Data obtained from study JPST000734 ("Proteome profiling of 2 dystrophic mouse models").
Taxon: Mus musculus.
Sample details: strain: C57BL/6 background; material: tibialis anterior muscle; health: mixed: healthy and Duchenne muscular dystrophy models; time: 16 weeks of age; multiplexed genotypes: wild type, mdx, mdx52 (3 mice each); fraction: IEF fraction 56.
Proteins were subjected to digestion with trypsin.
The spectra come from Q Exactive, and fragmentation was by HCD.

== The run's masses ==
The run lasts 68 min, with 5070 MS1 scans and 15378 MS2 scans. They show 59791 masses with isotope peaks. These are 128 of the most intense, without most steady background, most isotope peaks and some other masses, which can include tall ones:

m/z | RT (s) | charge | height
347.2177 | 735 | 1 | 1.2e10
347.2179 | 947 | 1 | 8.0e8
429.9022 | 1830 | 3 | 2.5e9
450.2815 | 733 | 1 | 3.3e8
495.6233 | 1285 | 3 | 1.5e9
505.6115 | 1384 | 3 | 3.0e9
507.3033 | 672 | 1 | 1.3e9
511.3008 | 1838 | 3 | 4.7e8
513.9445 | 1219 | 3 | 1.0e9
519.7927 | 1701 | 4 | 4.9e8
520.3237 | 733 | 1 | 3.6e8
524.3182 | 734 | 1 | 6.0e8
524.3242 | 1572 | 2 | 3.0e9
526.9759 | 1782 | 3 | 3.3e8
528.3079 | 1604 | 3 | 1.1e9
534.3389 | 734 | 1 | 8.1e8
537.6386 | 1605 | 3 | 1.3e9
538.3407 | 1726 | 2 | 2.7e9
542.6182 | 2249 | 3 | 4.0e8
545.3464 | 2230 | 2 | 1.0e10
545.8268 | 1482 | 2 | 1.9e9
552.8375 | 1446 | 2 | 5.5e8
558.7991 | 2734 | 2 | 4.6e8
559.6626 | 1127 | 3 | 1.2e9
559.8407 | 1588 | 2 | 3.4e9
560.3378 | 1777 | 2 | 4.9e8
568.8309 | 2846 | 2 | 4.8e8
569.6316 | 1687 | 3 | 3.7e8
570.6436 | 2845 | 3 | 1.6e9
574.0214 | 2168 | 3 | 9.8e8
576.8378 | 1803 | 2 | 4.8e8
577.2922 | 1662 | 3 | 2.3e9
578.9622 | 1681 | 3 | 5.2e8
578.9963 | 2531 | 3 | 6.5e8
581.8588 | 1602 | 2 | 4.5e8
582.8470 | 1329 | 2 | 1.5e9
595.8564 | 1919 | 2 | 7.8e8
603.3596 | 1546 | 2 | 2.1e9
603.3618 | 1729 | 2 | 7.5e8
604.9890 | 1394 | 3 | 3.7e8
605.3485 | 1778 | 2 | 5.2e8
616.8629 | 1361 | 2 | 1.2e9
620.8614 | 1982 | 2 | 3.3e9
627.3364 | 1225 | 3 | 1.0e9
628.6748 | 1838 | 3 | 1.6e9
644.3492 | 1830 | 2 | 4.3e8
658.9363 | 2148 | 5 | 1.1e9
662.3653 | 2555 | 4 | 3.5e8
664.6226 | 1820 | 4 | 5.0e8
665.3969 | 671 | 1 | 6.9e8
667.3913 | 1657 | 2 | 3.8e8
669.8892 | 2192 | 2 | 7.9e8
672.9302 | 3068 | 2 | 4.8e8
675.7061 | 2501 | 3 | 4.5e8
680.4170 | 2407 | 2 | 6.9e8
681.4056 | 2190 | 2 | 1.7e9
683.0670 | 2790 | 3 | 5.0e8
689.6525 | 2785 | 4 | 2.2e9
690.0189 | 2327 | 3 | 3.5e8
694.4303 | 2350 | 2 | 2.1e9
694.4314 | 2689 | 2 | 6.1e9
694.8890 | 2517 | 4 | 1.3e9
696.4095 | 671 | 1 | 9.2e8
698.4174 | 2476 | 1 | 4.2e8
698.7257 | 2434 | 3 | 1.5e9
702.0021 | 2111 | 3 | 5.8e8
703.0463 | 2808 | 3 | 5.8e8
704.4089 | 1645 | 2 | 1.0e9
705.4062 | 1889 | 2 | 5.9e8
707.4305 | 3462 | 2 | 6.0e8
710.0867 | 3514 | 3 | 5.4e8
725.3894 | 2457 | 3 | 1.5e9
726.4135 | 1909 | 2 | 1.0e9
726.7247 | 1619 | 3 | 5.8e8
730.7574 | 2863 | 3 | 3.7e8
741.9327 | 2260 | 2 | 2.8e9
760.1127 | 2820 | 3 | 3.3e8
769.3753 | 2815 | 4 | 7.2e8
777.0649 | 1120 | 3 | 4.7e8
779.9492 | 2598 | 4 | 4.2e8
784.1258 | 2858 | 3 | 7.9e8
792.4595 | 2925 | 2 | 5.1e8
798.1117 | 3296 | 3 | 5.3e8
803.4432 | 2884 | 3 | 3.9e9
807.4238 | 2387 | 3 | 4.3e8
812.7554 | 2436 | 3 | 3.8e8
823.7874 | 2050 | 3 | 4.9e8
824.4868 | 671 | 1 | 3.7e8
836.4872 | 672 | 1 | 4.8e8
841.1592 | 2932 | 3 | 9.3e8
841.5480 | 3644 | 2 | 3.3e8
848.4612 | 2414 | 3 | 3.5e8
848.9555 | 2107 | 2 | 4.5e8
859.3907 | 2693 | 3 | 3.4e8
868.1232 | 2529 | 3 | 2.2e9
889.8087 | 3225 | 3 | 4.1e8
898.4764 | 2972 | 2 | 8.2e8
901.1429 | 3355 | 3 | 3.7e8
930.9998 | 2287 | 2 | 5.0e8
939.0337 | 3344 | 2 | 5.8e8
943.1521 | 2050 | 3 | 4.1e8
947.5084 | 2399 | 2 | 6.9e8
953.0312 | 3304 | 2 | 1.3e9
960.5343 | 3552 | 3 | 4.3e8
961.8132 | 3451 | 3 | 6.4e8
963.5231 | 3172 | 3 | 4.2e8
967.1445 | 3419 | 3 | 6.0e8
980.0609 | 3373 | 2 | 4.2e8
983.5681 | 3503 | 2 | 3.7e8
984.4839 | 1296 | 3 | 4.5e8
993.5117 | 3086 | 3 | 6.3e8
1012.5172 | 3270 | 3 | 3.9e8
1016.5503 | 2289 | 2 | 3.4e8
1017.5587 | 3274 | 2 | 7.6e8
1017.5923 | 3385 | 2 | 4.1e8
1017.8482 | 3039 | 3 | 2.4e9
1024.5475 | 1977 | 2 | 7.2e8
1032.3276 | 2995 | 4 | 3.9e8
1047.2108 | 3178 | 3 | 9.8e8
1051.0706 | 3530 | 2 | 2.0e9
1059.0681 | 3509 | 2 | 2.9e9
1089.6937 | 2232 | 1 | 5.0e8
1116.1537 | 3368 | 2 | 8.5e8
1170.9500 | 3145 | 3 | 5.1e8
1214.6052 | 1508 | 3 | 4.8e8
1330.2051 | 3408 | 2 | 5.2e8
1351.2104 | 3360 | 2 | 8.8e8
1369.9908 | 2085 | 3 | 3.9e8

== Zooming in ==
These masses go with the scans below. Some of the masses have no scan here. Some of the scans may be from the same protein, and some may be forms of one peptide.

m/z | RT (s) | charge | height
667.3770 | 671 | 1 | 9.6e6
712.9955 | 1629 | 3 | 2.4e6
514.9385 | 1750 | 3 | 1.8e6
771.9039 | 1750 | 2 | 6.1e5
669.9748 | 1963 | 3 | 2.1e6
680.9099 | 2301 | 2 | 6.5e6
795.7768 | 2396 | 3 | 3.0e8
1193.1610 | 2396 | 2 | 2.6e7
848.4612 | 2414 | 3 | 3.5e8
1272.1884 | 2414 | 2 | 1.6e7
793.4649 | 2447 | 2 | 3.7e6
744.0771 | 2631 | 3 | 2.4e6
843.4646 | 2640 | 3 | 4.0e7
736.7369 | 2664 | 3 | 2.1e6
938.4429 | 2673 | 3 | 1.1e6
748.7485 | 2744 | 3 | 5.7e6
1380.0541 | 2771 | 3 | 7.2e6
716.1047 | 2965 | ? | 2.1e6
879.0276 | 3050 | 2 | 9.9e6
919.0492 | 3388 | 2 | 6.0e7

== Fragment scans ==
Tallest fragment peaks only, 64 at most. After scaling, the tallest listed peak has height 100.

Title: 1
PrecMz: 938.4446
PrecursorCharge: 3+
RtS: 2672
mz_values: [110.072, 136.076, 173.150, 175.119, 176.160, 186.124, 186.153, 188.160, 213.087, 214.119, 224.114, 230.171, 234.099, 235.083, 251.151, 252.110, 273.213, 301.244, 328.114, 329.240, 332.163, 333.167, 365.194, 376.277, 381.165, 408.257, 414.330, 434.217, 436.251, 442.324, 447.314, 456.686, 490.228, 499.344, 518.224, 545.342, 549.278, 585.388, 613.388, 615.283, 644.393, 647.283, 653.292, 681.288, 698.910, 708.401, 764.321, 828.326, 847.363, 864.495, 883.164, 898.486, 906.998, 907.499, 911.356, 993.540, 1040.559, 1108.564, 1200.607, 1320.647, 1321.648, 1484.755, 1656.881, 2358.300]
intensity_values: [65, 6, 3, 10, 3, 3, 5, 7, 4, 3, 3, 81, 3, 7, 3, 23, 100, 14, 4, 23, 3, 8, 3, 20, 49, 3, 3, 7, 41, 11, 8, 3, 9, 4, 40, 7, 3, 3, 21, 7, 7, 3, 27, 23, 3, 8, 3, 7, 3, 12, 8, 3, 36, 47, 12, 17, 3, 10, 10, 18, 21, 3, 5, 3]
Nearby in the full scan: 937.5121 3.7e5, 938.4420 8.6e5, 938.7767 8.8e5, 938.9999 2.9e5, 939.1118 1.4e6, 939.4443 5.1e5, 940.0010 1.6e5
Matches:
#1 [+229.1629]-C[+47.9847]HYM[+15.9949]TIHNVTPDDEGVYSVIAR - 90%
Explained peaks:
175.119 y1
545.342 y5
708.401 y6
864.495 y8
993.540 y9
1108.564 y10
1320.647 y12
381.165 b1
518.224 b2
681.288 b3
828.326 b4
647.283 b8(2+)
764.321 b4-CH4SO
911.356 b5-H2O
490.228 a2
653.292 a3
328.114 PDD internal
365.194 IHN internal
110.072 immonium H
136.076 immonium Y
230.171 whole tag
1321.648 y12 M+1

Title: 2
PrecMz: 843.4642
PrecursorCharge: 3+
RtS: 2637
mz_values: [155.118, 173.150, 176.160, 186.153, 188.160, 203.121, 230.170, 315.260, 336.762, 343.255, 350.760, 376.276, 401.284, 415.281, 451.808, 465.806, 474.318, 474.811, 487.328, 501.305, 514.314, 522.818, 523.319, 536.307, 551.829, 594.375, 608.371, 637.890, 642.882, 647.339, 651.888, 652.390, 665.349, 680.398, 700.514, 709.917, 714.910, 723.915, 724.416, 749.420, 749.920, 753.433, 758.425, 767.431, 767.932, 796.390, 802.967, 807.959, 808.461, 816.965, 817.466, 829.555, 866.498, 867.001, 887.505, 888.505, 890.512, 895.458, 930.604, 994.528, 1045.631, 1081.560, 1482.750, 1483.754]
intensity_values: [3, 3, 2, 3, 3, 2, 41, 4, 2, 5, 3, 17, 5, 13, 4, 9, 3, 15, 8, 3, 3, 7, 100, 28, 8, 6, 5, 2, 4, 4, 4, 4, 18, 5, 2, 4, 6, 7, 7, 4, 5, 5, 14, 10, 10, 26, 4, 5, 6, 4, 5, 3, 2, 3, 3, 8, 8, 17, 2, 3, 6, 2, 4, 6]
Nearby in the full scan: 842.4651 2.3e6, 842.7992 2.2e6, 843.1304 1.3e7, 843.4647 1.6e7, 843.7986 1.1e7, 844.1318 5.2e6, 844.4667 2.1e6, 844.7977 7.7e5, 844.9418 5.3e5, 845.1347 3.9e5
Matches:
#1 [+229.1629]-LK[+229.1629]ETN[+0.9840]GLSGSSVVMEC[+57.0215]K[+229.1629] with an M+1 precursor - 90%
Explained peaks:
376.276 y1
536.307 y2
665.349 y3
796.390 y4
895.458 y5
994.528 y6
1081.560 y7
1482.750 y12
343.255 b1
700.514 b2
350.760 b2(2+)
829.555 b3
415.281 b3(2+)
930.604 b4
465.806 b4(2+)
1045.631 b5
523.319 b5(2+)
551.829 b6(2+)
608.371 b7(2+)
651.888 b8(2+)
680.398 b9(2+)
723.915 b10(2+)
767.431 b11(2+)
816.965 b12(2+)
866.498 b13(2+)
647.339 y3-H2O
514.314 b5-H2O(2+)
642.882 b8-H2O(2+)
714.910 b10-H2O(2+)
758.425 b11-H2O(2+)
807.959 b12-H2O(2+)
315.260 a1
230.170 whole tag
652.390 b8(2+) M+1
724.416 b10(2+) M+1
767.932 b11(2+) M+1
808.461 b12-H2O(2+) M+1
817.466 b12(2+) M+1
867.001 b13(2+) M+1
1483.754 y12 M+1

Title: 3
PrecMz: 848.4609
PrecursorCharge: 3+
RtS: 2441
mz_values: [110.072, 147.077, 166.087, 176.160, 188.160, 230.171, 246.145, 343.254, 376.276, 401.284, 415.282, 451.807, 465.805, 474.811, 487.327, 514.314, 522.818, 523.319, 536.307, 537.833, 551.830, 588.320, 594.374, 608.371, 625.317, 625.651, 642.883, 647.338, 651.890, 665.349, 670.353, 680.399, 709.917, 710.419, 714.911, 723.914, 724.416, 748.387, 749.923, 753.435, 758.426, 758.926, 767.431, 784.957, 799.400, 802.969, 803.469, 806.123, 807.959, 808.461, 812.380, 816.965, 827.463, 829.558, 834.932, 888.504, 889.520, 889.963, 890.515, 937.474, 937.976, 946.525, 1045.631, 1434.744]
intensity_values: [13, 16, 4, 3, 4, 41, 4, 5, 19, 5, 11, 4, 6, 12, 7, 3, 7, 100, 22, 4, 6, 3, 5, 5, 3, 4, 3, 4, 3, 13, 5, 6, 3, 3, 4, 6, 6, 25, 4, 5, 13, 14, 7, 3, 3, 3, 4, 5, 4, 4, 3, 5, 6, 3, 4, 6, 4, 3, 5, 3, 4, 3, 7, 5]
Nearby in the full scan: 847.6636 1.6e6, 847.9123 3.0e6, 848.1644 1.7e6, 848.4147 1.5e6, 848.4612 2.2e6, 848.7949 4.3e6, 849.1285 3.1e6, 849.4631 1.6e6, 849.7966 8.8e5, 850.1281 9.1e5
Matches:
#1 [+229.1629]-LK[+229.1629]ETN[+0.9840]GLSGSSVVM[+15.9949]EC[+57.0215]K[+229.1629] - 99%
Explained peaks:
376.276 y1
536.307 y2
665.349 y3
812.380 y4
343.254 b1
829.558 b3
415.282 b3(2+)
465.805 b4(2+)
1045.631 b5
523.319 b5(2+)
551.830 b6(2+)
608.371 b7(2+)
651.890 b8(2+)
680.399 b9(2+)
723.914 b10(2+)
767.431 b11(2+)
816.965 b12(2+)
647.338 y3-H2O
748.387 y4-CH4SO
946.525 y6-CH4SO
1434.744 y12-CH4SO
514.314 b5-H2O(2+)
642.883 b8-H2O(2+)
714.911 b10-H2O(2+)
758.426 b11-H2O(2+)
807.959 b12-H2O(2+)
230.171 whole tag
724.416 b10(2+) M+1
758.926 b11-H2O(2+) M+1
808.461 b12-H2O(2+) M+1

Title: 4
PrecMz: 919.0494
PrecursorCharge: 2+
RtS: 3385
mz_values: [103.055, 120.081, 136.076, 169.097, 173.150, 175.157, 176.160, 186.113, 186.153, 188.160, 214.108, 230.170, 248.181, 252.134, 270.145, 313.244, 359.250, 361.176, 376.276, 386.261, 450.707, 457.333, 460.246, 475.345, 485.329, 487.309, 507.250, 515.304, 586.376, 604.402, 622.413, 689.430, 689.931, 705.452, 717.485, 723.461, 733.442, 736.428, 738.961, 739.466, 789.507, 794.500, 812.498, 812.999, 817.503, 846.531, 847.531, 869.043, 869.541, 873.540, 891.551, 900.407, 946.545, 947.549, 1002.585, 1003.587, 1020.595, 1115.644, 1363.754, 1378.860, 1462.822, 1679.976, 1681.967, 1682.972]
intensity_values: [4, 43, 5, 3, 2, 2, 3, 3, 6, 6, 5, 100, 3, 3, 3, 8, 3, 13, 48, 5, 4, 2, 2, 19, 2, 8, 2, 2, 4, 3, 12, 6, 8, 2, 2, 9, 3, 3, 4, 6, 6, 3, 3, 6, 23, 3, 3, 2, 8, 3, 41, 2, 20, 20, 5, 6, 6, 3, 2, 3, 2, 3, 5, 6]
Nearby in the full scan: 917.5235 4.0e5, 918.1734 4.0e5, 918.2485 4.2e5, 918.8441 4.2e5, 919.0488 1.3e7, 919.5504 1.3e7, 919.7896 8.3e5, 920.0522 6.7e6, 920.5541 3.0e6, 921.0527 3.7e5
Matches:
#1 [+229.1629]-LFVK[+100.0160]EPATFVK[+229.1629] - 90%
Explained peaks:
376.276 y1
475.345 y2
622.413 y3
723.461 y4
794.500 y5
891.551 y6
1020.595 y7
817.503 b4
946.545 b5
359.250 y1-NH3
457.333 y2-H2O
604.402 y3-H2O
705.452 y4-H2O
873.540 y6-H2O
1002.585 y7-H2O
789.507 a4
169.097 PA internal
252.134 PAT-H2O internal
270.145 PAT internal
120.081 immonium F
230.170 whole tag
947.549 b5 M+1
1003.587 y7-H2O M+1

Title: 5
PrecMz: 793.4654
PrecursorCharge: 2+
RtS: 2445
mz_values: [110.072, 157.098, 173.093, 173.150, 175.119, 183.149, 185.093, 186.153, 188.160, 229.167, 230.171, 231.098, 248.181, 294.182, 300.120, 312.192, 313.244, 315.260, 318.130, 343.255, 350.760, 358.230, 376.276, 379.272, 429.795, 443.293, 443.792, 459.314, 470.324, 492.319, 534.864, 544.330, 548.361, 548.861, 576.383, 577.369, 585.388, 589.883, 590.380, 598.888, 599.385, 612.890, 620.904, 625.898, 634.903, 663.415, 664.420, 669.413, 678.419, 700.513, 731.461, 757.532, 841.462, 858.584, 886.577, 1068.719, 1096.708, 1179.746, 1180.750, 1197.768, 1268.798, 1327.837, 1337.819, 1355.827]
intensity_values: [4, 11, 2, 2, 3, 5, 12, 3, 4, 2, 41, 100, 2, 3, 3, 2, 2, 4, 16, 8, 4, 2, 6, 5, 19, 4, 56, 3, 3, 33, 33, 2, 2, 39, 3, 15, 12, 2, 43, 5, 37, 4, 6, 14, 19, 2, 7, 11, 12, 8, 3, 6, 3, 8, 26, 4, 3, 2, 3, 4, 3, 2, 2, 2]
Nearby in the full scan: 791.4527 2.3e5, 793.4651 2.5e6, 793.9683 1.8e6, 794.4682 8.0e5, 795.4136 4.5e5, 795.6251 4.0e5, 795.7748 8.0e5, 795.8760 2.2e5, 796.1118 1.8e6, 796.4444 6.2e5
Matches:
#1 [+229.1629]-LK[+229.1629]GEPLTASPD - 99%
Explained peaks:
231.098 y2
318.130 y3
343.255 b1
700.513 b2
757.532 b3
886.577 b4
492.319 b5(2+)
1096.708 b6
548.861 b6(2+)
1197.768 b7
599.385 b7(2+)
1268.798 b8
634.903 b8(2+)
1355.827 b9
678.419 b9(2+)
300.120 y3-H2O
1179.746 b7-H2O
590.380 b7-H2O(2+)
625.898 b8-H2O(2+)
1337.819 b9-H2O
669.413 b9-H2O(2+)
315.260 a1
858.584 a4
1068.719 a6
1327.837 a9
157.098 SP-CO internal
173.093 TA internal
185.093 SP internal
294.182 PLT-H2O internal
312.192 PLT internal
544.330 K[+229.1629]GE internal
230.171 whole tag
1180.750 b7-H2O M+1

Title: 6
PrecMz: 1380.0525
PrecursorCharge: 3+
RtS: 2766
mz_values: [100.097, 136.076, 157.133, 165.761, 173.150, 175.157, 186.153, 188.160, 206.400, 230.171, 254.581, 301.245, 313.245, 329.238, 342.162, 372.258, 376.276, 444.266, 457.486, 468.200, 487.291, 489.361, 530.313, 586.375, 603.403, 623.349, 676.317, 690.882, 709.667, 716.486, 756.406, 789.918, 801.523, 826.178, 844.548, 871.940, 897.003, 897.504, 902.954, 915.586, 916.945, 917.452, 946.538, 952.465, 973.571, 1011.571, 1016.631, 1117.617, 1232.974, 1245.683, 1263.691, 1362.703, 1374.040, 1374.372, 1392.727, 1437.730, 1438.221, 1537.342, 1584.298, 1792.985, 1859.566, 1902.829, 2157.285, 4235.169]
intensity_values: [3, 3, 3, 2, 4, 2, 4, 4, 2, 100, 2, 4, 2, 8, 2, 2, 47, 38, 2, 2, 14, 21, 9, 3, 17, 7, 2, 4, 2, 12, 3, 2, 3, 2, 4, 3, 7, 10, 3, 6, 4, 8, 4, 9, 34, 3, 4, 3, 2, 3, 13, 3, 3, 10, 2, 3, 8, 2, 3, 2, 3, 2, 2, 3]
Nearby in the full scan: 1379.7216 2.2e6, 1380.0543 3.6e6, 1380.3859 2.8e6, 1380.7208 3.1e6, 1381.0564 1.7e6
Matches:
#1 [+229.1629]-VDK[+229.1629]GDSGQYTC[+57.0215]YAVNEVGK[+229.1629]DSC[+57.0215]TAQLNIK[+229.1629] with an M+1 precursor - 70%
#2 [+229.1629]-VDK[+229.1629]GDSGQYTC[+57.0215]YAVN[+0.9840]EVGK[+229.1629]DSC[+57.0215]TAQLNIK[+229.1629] - 25%
Explained peaks for the first candidate:
376.276 y1
489.361 y2
603.403 y3
716.486 y4
844.548 y5
915.586 y6
1016.631 y7
1263.691 y9
1792.985 y12
897.003 y12(2+)
946.538 y13(2+)
329.238 b1
444.266 b2
801.523 b3
973.571 b5
487.291 b5(2+)
1117.617 b7
1245.683 b8
623.349 b8(2+)
916.945 b12(2+)
952.465 b13(2+)
1437.730 b20(2+)
586.375 y3-NH3
1438.221 y21-NH3(2+)
301.245 a1
1374.040 precursor-NH3(3+)
530.313 DK[+229.1629]G internal
136.076 immonium Y
230.171 whole tag
897.504 y12(2+) M+1
917.452 b12(2+) M+1
1374.372 precursor-NH3(3+) M+1

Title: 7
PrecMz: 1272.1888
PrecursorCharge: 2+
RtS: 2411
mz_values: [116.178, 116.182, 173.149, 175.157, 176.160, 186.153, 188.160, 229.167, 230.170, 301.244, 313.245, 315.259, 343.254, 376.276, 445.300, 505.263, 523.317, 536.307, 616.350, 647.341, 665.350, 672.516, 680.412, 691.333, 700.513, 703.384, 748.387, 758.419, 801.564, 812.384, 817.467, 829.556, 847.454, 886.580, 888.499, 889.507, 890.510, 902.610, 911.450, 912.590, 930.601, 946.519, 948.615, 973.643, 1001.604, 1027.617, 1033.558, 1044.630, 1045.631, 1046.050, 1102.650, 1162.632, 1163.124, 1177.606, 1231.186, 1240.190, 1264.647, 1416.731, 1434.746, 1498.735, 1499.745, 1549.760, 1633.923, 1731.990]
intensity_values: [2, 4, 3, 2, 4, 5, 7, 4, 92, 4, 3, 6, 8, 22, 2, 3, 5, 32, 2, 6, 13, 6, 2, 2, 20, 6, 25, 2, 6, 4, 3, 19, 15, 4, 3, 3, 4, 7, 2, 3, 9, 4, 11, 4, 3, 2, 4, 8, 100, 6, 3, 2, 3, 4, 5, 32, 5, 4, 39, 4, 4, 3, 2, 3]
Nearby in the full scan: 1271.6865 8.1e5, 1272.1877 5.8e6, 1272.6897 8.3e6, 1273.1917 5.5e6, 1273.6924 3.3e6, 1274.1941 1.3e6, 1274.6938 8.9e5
Same neutral mass as scan 3, at another charge. Shared peaks include scan 3's b1, b3, b5, y1, y2, y3 and y4.
Matches:
#1 [+229.1629]-LK[+229.1629]ETN[+0.9840]GLSGSSVVM[+15.9949]EC[+57.0215]K[+229.1629] - 99%
Explained peaks:
376.276 y1
536.307 y2
665.350 y3
812.384 y4
911.450 y5
1498.735 y12
343.254 b1
700.513 b2
829.556 b3
930.601 b4
1045.631 b5
1102.650 b6
1731.990 b13
647.341 y3-H2O
748.387 y4-CH4SO
847.454 y5-CH4SO
946.519 y6-CH4SO
1033.558 y7-CH4SO
1177.606 y9-CH4SO
1264.647 y10-CH4SO
1434.746 y12-CH4SO
912.590 b4-H2O
1027.617 b5-H2O
758.419 b11-H2O(2+)
315.259 a1
672.516 a2
801.564 a3
902.610 a4
1240.190 precursor-CH4SO(2+)
703.384 K[+229.1629]ETN[+0.9840] internal
230.170 whole tag
1499.745 y12 M+1

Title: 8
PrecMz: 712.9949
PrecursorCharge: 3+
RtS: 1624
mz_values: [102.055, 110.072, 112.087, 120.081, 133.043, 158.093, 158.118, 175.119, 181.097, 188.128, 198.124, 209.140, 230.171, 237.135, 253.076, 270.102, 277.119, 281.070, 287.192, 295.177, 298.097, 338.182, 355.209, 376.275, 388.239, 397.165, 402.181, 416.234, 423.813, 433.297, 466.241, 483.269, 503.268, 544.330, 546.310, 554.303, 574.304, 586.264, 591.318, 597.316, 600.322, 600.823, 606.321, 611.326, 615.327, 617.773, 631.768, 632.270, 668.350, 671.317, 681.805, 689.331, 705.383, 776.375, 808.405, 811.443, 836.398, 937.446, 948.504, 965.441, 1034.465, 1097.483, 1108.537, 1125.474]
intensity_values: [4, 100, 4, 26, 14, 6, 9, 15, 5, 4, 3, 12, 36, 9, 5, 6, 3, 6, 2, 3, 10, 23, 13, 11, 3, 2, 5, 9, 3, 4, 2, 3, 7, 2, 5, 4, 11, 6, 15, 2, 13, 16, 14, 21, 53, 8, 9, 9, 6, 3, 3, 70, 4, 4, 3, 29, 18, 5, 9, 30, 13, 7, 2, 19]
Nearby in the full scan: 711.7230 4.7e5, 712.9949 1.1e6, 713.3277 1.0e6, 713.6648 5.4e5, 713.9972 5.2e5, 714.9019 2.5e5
Matches:
#1 [+229.1629]-GESADFEC[+57.0215]HVTGAQPM[+15.9949]R - 80%
#2 [+229.1629]-GESADFEC[+57.0215]HVTGAQP[+15.9949]MR - 20%
Explained peaks for the first candidate:
175.119 y1
776.375 y7
287.192 b1
416.234 b2
503.268 b3
574.304 b4
689.331 b5
836.398 b6
965.441 b7
1125.474 b8
631.768 b9(2+)
158.093 y1-NH3
355.209 y3-CH4SO
402.181 y3-NH3
483.269 y4-CH4SO
554.303 y5-CH4SO
611.326 y6-CH4SO
811.443 y8-CH4SO
948.504 y9-CH4SO
1108.537 y10-CH4SO
671.317 b5-H2O
388.239 a2
546.310 a4
808.405 a6
937.446 a7
1097.483 a8
209.140 HV-CO internal
237.135 HV internal
270.102 C[+57.0215]H-CO internal
277.119 FE internal
298.097 C[+57.0215]H internal
338.182 HVT internal
397.165 C[+57.0215]HV internal
102.055 immonium E
110.072 immonium H
112.087 immonium R-NH3
120.081 immonium F
133.043 immonium C(cam)
230.171 whole tag
632.270 b9(2+) M+1

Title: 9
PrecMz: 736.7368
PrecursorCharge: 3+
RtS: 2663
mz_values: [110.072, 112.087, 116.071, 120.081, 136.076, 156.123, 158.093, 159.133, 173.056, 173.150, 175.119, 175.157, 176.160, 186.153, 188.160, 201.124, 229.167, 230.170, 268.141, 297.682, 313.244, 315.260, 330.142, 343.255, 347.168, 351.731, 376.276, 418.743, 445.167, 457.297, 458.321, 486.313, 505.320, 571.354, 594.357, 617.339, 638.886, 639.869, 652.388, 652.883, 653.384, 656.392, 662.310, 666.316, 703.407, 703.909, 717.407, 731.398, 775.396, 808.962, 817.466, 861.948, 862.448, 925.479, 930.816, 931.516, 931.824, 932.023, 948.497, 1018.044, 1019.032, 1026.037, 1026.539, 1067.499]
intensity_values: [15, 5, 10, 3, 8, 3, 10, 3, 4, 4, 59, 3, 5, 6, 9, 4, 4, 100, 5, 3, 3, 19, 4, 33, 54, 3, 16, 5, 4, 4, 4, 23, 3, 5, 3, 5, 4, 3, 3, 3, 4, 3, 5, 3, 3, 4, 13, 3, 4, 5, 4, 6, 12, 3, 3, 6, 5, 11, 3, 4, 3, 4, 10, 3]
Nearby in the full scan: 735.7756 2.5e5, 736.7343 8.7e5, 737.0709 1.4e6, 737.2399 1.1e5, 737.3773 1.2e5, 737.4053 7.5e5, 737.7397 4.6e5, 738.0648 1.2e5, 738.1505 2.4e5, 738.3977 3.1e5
Matches:
#1 [+229.1629]-LE[+14.0157]PSNK[+229.1629]YEISIDGDR - 90%
Explained peaks:
175.119 y1
347.168 y3
662.310 y6
775.396 y7
1067.499 y9
861.948 y13(2+)
343.255 b1
486.313 b2
571.354 b6(2+)
652.883 b7(2+)
717.407 b8(2+)
817.466 b10(2+)
931.516 b12(2+)
158.093 y1-NH3
330.142 y3-NH3
445.167 y4-NH3
652.388 b4-H2O
315.260 a1
458.321 a2
173.056 DG internal
201.124 IS internal
656.392 PSNK[+229.1629] internal
948.497 PSNK[+229.1629]YE internal
112.087 immonium R-NH3
136.076 immonium Y
230.170 whole tag
653.384 b7(2+) M+1
862.448 y13(2+) M+1
932.023 b12(2+) M+1

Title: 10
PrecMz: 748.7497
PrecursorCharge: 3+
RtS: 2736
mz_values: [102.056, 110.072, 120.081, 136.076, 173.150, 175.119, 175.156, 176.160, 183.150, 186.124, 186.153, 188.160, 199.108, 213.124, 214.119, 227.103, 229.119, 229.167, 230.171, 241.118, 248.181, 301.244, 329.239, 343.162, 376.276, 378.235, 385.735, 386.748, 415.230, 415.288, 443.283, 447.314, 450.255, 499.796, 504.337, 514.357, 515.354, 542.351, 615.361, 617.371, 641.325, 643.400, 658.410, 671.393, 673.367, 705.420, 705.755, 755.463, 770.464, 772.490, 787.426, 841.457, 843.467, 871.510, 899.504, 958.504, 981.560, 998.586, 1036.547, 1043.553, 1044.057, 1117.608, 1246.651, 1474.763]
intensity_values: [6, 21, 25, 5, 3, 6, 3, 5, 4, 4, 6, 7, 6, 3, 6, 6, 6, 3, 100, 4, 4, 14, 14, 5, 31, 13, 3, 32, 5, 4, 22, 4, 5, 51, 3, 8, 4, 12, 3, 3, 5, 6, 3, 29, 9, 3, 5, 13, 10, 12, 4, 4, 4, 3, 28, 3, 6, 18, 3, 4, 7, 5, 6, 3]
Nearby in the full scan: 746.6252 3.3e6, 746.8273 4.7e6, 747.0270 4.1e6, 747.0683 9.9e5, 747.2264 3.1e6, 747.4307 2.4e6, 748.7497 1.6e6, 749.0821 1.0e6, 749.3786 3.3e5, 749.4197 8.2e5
Matches:
#1 [+229.1629]-VNVEVEFAEPEPE[+14.0157]RK[+229.1629] - 85%
#2 other - 15%
Explained peaks:
376.276 y1
772.490 y4
386.748 y4(2+)
998.586 y6
499.796 y6(2+)
673.367 y9(2+)
1474.763 y10
787.426 y11(2+)
958.504 y14(2+)
329.239 b1
443.283 b2
542.351 b3
671.393 b4
770.464 b5
899.504 b6
1117.608 b8
1246.651 b9
515.354 y2-NH3
658.410 y3-NH3
755.463 y4-NH3
378.235 y4-NH3(2+)
981.560 y6-NH3
301.244 a1
415.288 a2
514.357 a3
643.400 a4
871.510 a6
186.124 NV-CO internal
199.108 EP-CO internal
213.124 PE[+14.0157]-CO internal
214.119 NV internal
227.103 EP internal
229.119 VE internal
241.118 PE[+14.0157] internal
343.162 NVE internal
102.056 immonium E
120.081 immonium F
230.171 whole tag

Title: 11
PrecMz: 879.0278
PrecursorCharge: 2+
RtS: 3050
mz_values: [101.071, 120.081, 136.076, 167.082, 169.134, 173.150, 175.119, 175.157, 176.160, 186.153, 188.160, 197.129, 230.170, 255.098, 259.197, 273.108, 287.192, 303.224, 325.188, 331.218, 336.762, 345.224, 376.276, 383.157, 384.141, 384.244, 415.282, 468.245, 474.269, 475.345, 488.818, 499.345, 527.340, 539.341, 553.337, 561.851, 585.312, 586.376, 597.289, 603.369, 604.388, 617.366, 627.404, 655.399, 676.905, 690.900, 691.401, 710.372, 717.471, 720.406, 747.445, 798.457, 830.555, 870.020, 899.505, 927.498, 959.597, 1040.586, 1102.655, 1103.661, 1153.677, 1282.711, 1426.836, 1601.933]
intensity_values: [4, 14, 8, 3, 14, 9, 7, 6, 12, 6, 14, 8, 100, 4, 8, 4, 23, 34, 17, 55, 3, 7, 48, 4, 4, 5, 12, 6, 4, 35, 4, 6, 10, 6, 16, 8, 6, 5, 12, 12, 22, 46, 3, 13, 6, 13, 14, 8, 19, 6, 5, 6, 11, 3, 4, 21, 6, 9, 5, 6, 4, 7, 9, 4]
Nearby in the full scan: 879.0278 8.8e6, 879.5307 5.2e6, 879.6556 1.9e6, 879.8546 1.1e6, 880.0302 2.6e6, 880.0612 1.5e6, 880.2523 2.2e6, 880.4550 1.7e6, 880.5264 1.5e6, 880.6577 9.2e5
Matches:
#1 [+229.1629]-TPVQE[+14.0157]EIIEVK[+229.1629] - 90%
Explained peaks:
376.276 y1
475.345 y2
604.388 y3
717.471 y4
830.555 y5
959.597 y6
1102.655 y7
1426.836 y10
331.218 b1
527.340 b3
655.399 b4
798.457 b5
927.498 b6
1040.586 b7
1153.677 b8
1282.711 b9
586.376 y3-H2O
303.224 a1
499.345 a3
627.404 a4
899.505 a6
870.020 precursor-H2O(2+)
169.134 PV-CO internal
197.129 PV internal
255.098 E[+14.0157]E-H2O internal
273.108 E[+14.0157]E internal
325.188 PVQ internal
468.245 PVQE[+14.0157] internal
597.289 PVQE[+14.0157]E internal
710.372 PVQE[+14.0157]EI internal
101.071 immonium Q
230.170 whole tag
1103.661 y7 M+1

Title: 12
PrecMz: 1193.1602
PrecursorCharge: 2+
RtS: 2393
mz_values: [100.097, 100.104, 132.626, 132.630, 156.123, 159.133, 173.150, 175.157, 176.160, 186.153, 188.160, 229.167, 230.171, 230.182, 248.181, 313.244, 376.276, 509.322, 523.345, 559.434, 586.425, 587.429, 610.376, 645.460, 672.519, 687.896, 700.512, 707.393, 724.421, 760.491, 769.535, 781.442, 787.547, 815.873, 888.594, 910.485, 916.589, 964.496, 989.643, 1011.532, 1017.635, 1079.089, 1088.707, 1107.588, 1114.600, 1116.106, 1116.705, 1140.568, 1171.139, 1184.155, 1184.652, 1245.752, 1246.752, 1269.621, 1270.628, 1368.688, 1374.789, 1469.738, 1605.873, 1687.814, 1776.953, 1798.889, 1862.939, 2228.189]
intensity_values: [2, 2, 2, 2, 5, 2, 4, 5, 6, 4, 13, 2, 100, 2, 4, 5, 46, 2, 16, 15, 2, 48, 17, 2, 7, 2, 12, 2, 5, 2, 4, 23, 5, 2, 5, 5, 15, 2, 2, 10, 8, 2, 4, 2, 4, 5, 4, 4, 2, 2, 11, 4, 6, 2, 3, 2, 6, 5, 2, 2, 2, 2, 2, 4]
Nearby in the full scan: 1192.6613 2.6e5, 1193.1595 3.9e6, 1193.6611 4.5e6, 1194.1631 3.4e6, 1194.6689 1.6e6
Matches:
#1 [+229.1629]-K[+229.1629]LSETVEETEGNSFK[+229.1629] - 99%
Explained peaks:
376.276 y1
523.345 y2
610.376 y3
724.421 y4
781.442 y5
910.485 y6
1011.532 y7
1140.568 y8
1269.621 y9
1368.688 y10
1469.738 y11
1798.889 y14
587.429 b1
700.512 b2
787.547 b3
916.589 b4
1017.635 b5
1116.705 b6
1245.752 b7
1374.789 b8
687.896 b8(2+)
707.393 y4-NH3
769.535 b3-H2O
559.434 a1
672.519 a2
888.594 a4
989.643 a5
1088.707 a6
1184.155 precursor-H2O(2+)
1184.652 precursor-NH3(2+)
230.171 whole tag

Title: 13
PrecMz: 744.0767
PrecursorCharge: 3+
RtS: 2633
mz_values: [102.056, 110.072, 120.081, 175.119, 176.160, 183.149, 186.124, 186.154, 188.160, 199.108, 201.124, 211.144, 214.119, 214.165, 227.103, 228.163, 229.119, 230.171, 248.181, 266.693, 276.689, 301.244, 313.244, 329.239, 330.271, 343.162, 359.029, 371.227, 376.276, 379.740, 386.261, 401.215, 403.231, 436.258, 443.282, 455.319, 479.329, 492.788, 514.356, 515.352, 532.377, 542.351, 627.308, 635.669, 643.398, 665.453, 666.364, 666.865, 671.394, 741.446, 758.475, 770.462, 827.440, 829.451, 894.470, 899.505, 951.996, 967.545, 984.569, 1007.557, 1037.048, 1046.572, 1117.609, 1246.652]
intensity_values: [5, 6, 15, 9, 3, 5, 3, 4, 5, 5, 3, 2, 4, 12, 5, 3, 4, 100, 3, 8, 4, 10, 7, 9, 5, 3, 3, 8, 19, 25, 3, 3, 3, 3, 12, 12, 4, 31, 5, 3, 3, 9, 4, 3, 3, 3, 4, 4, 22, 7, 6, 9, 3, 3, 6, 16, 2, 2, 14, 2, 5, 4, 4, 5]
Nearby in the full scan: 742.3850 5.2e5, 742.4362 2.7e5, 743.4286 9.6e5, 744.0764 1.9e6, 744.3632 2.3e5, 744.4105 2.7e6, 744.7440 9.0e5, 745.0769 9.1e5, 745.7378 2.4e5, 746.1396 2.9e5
Against scan 10, this peptide measures about 14.02 Da lighter. Recurring here: scan 10's b2, b3, b4, b5, b6, b8, b9 and y1. Moved by the same mass, divided by the ion's charge: scan 10's y4 to 758.475, y4(2+) to 379.740, y6 to 984.569, y6(2+) to 492.788, y9(2+) to 666.364.
Matches:
#1 [+229.1629]-VNVEVEFAEPEPERK[+229.1629] - 99%
Explained peaks:
376.276 y1
532.377 y2
266.693 y2(2+)
758.475 y4
379.740 y4(2+)
984.569 y6
492.788 y6(2+)
666.364 y9(2+)
894.470 y13(2+)
329.239 b1
443.282 b2
542.351 b3
671.394 b4
770.462 b5
899.505 b6
1046.572 b7
1117.609 b8
1246.652 b9
515.352 y2-NH3
741.446 y4-NH3
371.227 y4-NH3(2+)
967.545 y6-NH3
301.244 a1
514.356 a3
643.398 a4
186.124 NV-CO internal
199.108 EP-CO internal
201.124 VE-CO internal
214.119 NV internal
227.103 EP internal
229.119 VE internal
343.162 NVE internal
102.056 immonium E
120.081 immonium F
230.171 whole tag
666.865 y9(2+) M+1

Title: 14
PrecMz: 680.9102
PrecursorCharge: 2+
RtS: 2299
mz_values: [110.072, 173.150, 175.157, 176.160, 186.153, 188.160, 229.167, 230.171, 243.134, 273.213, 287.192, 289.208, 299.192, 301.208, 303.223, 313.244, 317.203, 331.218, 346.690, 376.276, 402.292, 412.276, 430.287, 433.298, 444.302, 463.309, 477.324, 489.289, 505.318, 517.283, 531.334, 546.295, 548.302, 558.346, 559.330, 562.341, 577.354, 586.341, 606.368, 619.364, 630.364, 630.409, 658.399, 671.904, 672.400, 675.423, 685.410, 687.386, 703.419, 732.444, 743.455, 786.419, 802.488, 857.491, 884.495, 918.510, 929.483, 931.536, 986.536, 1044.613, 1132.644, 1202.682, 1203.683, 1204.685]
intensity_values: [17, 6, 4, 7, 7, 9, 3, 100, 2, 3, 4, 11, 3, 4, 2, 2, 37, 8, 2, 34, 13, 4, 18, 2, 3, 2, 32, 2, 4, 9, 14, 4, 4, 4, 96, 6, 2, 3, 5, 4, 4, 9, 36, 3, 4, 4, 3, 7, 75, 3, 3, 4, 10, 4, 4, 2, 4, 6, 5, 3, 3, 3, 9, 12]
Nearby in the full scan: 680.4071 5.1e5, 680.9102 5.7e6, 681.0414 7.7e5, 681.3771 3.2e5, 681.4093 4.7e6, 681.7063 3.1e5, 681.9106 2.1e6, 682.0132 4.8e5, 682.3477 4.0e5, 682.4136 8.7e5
Matches:
#1 [+229.1629]-SIEVPETK[+229.1629] - 99%
Explained peaks:
376.276 y1
477.324 y2
606.368 y3
703.419 y4
802.488 y5
931.536 y6
1044.613 y7
317.203 b1
430.287 b2
559.330 b3
658.399 b4
884.495 b6
685.410 y4-H2O
412.276 b2-H2O
289.208 a1
402.292 a2
531.334 a3
671.904 precursor-H2O(2+)
672.400 precursor-NH3(2+)
243.134 IE internal
230.171 whole tag

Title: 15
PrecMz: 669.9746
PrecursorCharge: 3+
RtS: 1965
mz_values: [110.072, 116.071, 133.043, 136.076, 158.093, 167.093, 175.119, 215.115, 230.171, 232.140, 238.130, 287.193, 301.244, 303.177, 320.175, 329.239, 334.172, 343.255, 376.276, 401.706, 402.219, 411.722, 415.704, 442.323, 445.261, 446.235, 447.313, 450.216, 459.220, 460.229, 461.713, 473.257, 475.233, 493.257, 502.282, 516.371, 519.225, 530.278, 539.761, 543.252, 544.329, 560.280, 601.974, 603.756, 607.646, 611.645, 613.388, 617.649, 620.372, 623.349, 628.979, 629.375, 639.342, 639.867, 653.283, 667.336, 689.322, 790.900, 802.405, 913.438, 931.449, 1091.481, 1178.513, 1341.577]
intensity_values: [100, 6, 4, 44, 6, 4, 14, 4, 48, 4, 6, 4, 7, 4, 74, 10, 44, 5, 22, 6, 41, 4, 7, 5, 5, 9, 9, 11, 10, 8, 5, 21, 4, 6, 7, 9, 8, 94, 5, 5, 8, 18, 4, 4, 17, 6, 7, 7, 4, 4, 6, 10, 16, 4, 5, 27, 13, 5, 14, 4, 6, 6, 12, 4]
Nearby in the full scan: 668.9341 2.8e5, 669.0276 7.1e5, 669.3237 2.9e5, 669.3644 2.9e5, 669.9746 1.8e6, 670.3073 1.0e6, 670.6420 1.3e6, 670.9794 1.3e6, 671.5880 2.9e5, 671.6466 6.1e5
Matches:
#1 [+229.1629]-GDAGHYSC[+57.0215]EIENE[+14.0157]AGR - 90%
Explained peaks:
175.119 y1
232.140 y2
303.177 y3
446.235 y4
560.280 y5
689.322 y6
802.405 y7
401.706 y7(2+)
931.449 y8
1091.481 y9
1178.513 y10
1341.577 y11
287.193 b1
402.219 b2
473.257 b3
530.278 b4
667.336 b5
334.172 b5(2+)
415.704 b6(2+)
459.220 b7(2+)
603.756 b9(2+)
158.093 y1-NH3
215.115 y2-NH3
543.252 y5-NH3
913.438 y8-H2O
450.216 b7-H2O(2+)
445.261 a3
502.282 a4
639.342 a5
110.072 immonium H
133.043 immonium C(cam)
136.076 immonium Y
230.171 whole tag

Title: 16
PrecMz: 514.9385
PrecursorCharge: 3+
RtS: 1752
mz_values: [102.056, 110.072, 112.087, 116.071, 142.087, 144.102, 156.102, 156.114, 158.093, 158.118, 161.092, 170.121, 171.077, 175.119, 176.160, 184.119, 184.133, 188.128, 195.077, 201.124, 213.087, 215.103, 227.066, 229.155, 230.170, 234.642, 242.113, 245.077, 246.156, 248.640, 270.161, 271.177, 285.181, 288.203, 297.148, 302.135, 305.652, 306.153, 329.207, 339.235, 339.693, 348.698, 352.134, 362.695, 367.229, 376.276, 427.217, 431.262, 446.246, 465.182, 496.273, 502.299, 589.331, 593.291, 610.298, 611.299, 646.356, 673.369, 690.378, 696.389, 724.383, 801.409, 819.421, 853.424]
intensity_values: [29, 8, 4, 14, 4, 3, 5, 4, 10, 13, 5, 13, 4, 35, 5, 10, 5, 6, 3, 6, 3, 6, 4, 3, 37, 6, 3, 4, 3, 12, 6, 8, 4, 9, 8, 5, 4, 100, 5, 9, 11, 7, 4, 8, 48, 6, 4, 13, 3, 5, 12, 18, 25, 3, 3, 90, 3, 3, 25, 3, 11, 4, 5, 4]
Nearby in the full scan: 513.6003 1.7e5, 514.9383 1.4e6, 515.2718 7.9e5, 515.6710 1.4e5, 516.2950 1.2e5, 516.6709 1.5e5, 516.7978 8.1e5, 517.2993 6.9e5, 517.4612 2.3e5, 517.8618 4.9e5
Matches:
#1 [+229.1629]-HEDLETSAE[+14.0157]LR - 90%
Explained peaks:
175.119 y1
288.203 y2
431.262 y3
502.299 y4
589.331 y5
690.378 y6
819.421 y7
367.229 b1
184.119 b1(2+)
496.273 b2
248.640 b2(2+)
611.299 b3
306.153 b3(2+)
724.383 b4
362.695 b4(2+)
853.424 b5
427.217 b5(2+)
158.093 y1-NH3
271.177 y2-NH3
801.409 y7-H2O
593.291 b3-H2O
297.148 b3-H2O(2+)
339.235 a1
696.389 a4
215.103 AE[+14.0157] internal
227.066 ED-H2O internal
245.077 ED internal
302.135 SAE[+14.0157] internal
102.056 immonium E
110.072 immonium H
112.087 immonium R-NH3
230.170 whole tag

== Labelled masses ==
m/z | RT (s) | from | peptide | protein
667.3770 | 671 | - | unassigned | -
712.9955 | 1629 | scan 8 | [+229.1629]-GESADFEC[+57.0215]HVTGAQPM[+15.9949]R (site uncertain) | Ttn
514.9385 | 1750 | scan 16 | [+229.1629]-HEDLETSAE[+14.0157]LR | Ttn
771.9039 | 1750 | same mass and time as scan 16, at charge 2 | [+229.1629]-HEDLETSAE[+14.0157]LR | Ttn
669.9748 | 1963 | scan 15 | [+229.1629]-GDAGHYSC[+57.0215]EIENE[+14.0157]AGR | Ttn
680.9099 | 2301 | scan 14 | [+229.1629]-SIEVPETK[+229.1629] | Ttn
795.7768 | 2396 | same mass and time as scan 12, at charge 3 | [+229.1629]-K[+229.1629]LSETVEETEGNSFK[+229.1629] | Ttn
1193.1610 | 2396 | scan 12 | [+229.1629]-K[+229.1629]LSETVEETEGNSFK[+229.1629] | Ttn
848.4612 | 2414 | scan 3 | [+229.1629]-LK[+229.1629]ETN[+0.9840]GLSGSSVVM[+15.9949]EC[+57.0215]K[+229.1629] | Ttn
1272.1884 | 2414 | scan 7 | [+229.1629]-LK[+229.1629]ETN[+0.9840]GLSGSSVVM[+15.9949]EC[+57.0215]K[+229.1629] | Ttn
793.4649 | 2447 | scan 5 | [+229.1629]-LK[+229.1629]GEPLTASPD | Ttn
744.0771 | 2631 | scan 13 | [+229.1629]-VNVEVEFAEPEPERK[+229.1629] | Ttn
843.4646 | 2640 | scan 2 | [+229.1629]-LK[+229.1629]ETN[+0.9840]GLSGSSVVMEC[+57.0215]K[+229.1629] with an M+1 precursor | Ttn
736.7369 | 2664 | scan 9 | [+229.1629]-LE[+14.0157]PSNK[+229.1629]YEISIDGDR | Ttn
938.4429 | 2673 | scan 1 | [+229.1629]-C[+47.9847]HYM[+15.9949]TIHNVTPDDEGVYSVIAR | Ttn
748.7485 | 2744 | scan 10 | [+229.1629]-VNVEVEFAEPEPE[+14.0157]RK[+229.1629] | Ttn
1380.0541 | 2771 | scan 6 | [+229.1629]-VDK[+229.1629]GDSGQYTC[+57.0215]YAVNEVGK[+229.1629]DSC[+57.0215]TAQLNIK[+229.1629] with an M+1 precursor (uncertain) | Ttn
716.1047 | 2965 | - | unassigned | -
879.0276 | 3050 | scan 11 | [+229.1629]-TPVQE[+14.0157]EIIEVK[+229.1629] | Ttn
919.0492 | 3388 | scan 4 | [+229.1629]-LFVK[+100.0160]EPATFVK[+229.1629] | Ttn

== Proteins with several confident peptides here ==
- Scans 1, 2, 3, 4, 5, 6, 7, 8, 9, 10, 11, 12, 13, 14, 15 and 16: 13 peptides of Titin (Ttn, A2ASS6). These scans cover residues 1651-1665, 2896-2903, 6868-6878, 6939-6954, 7173-7189, 8576-8592, 9103-9131, 9142-9156, 9585-9599, 9706-9716, 9775-9796, 10107-10117 and 13574-13584 of its 35213 residues.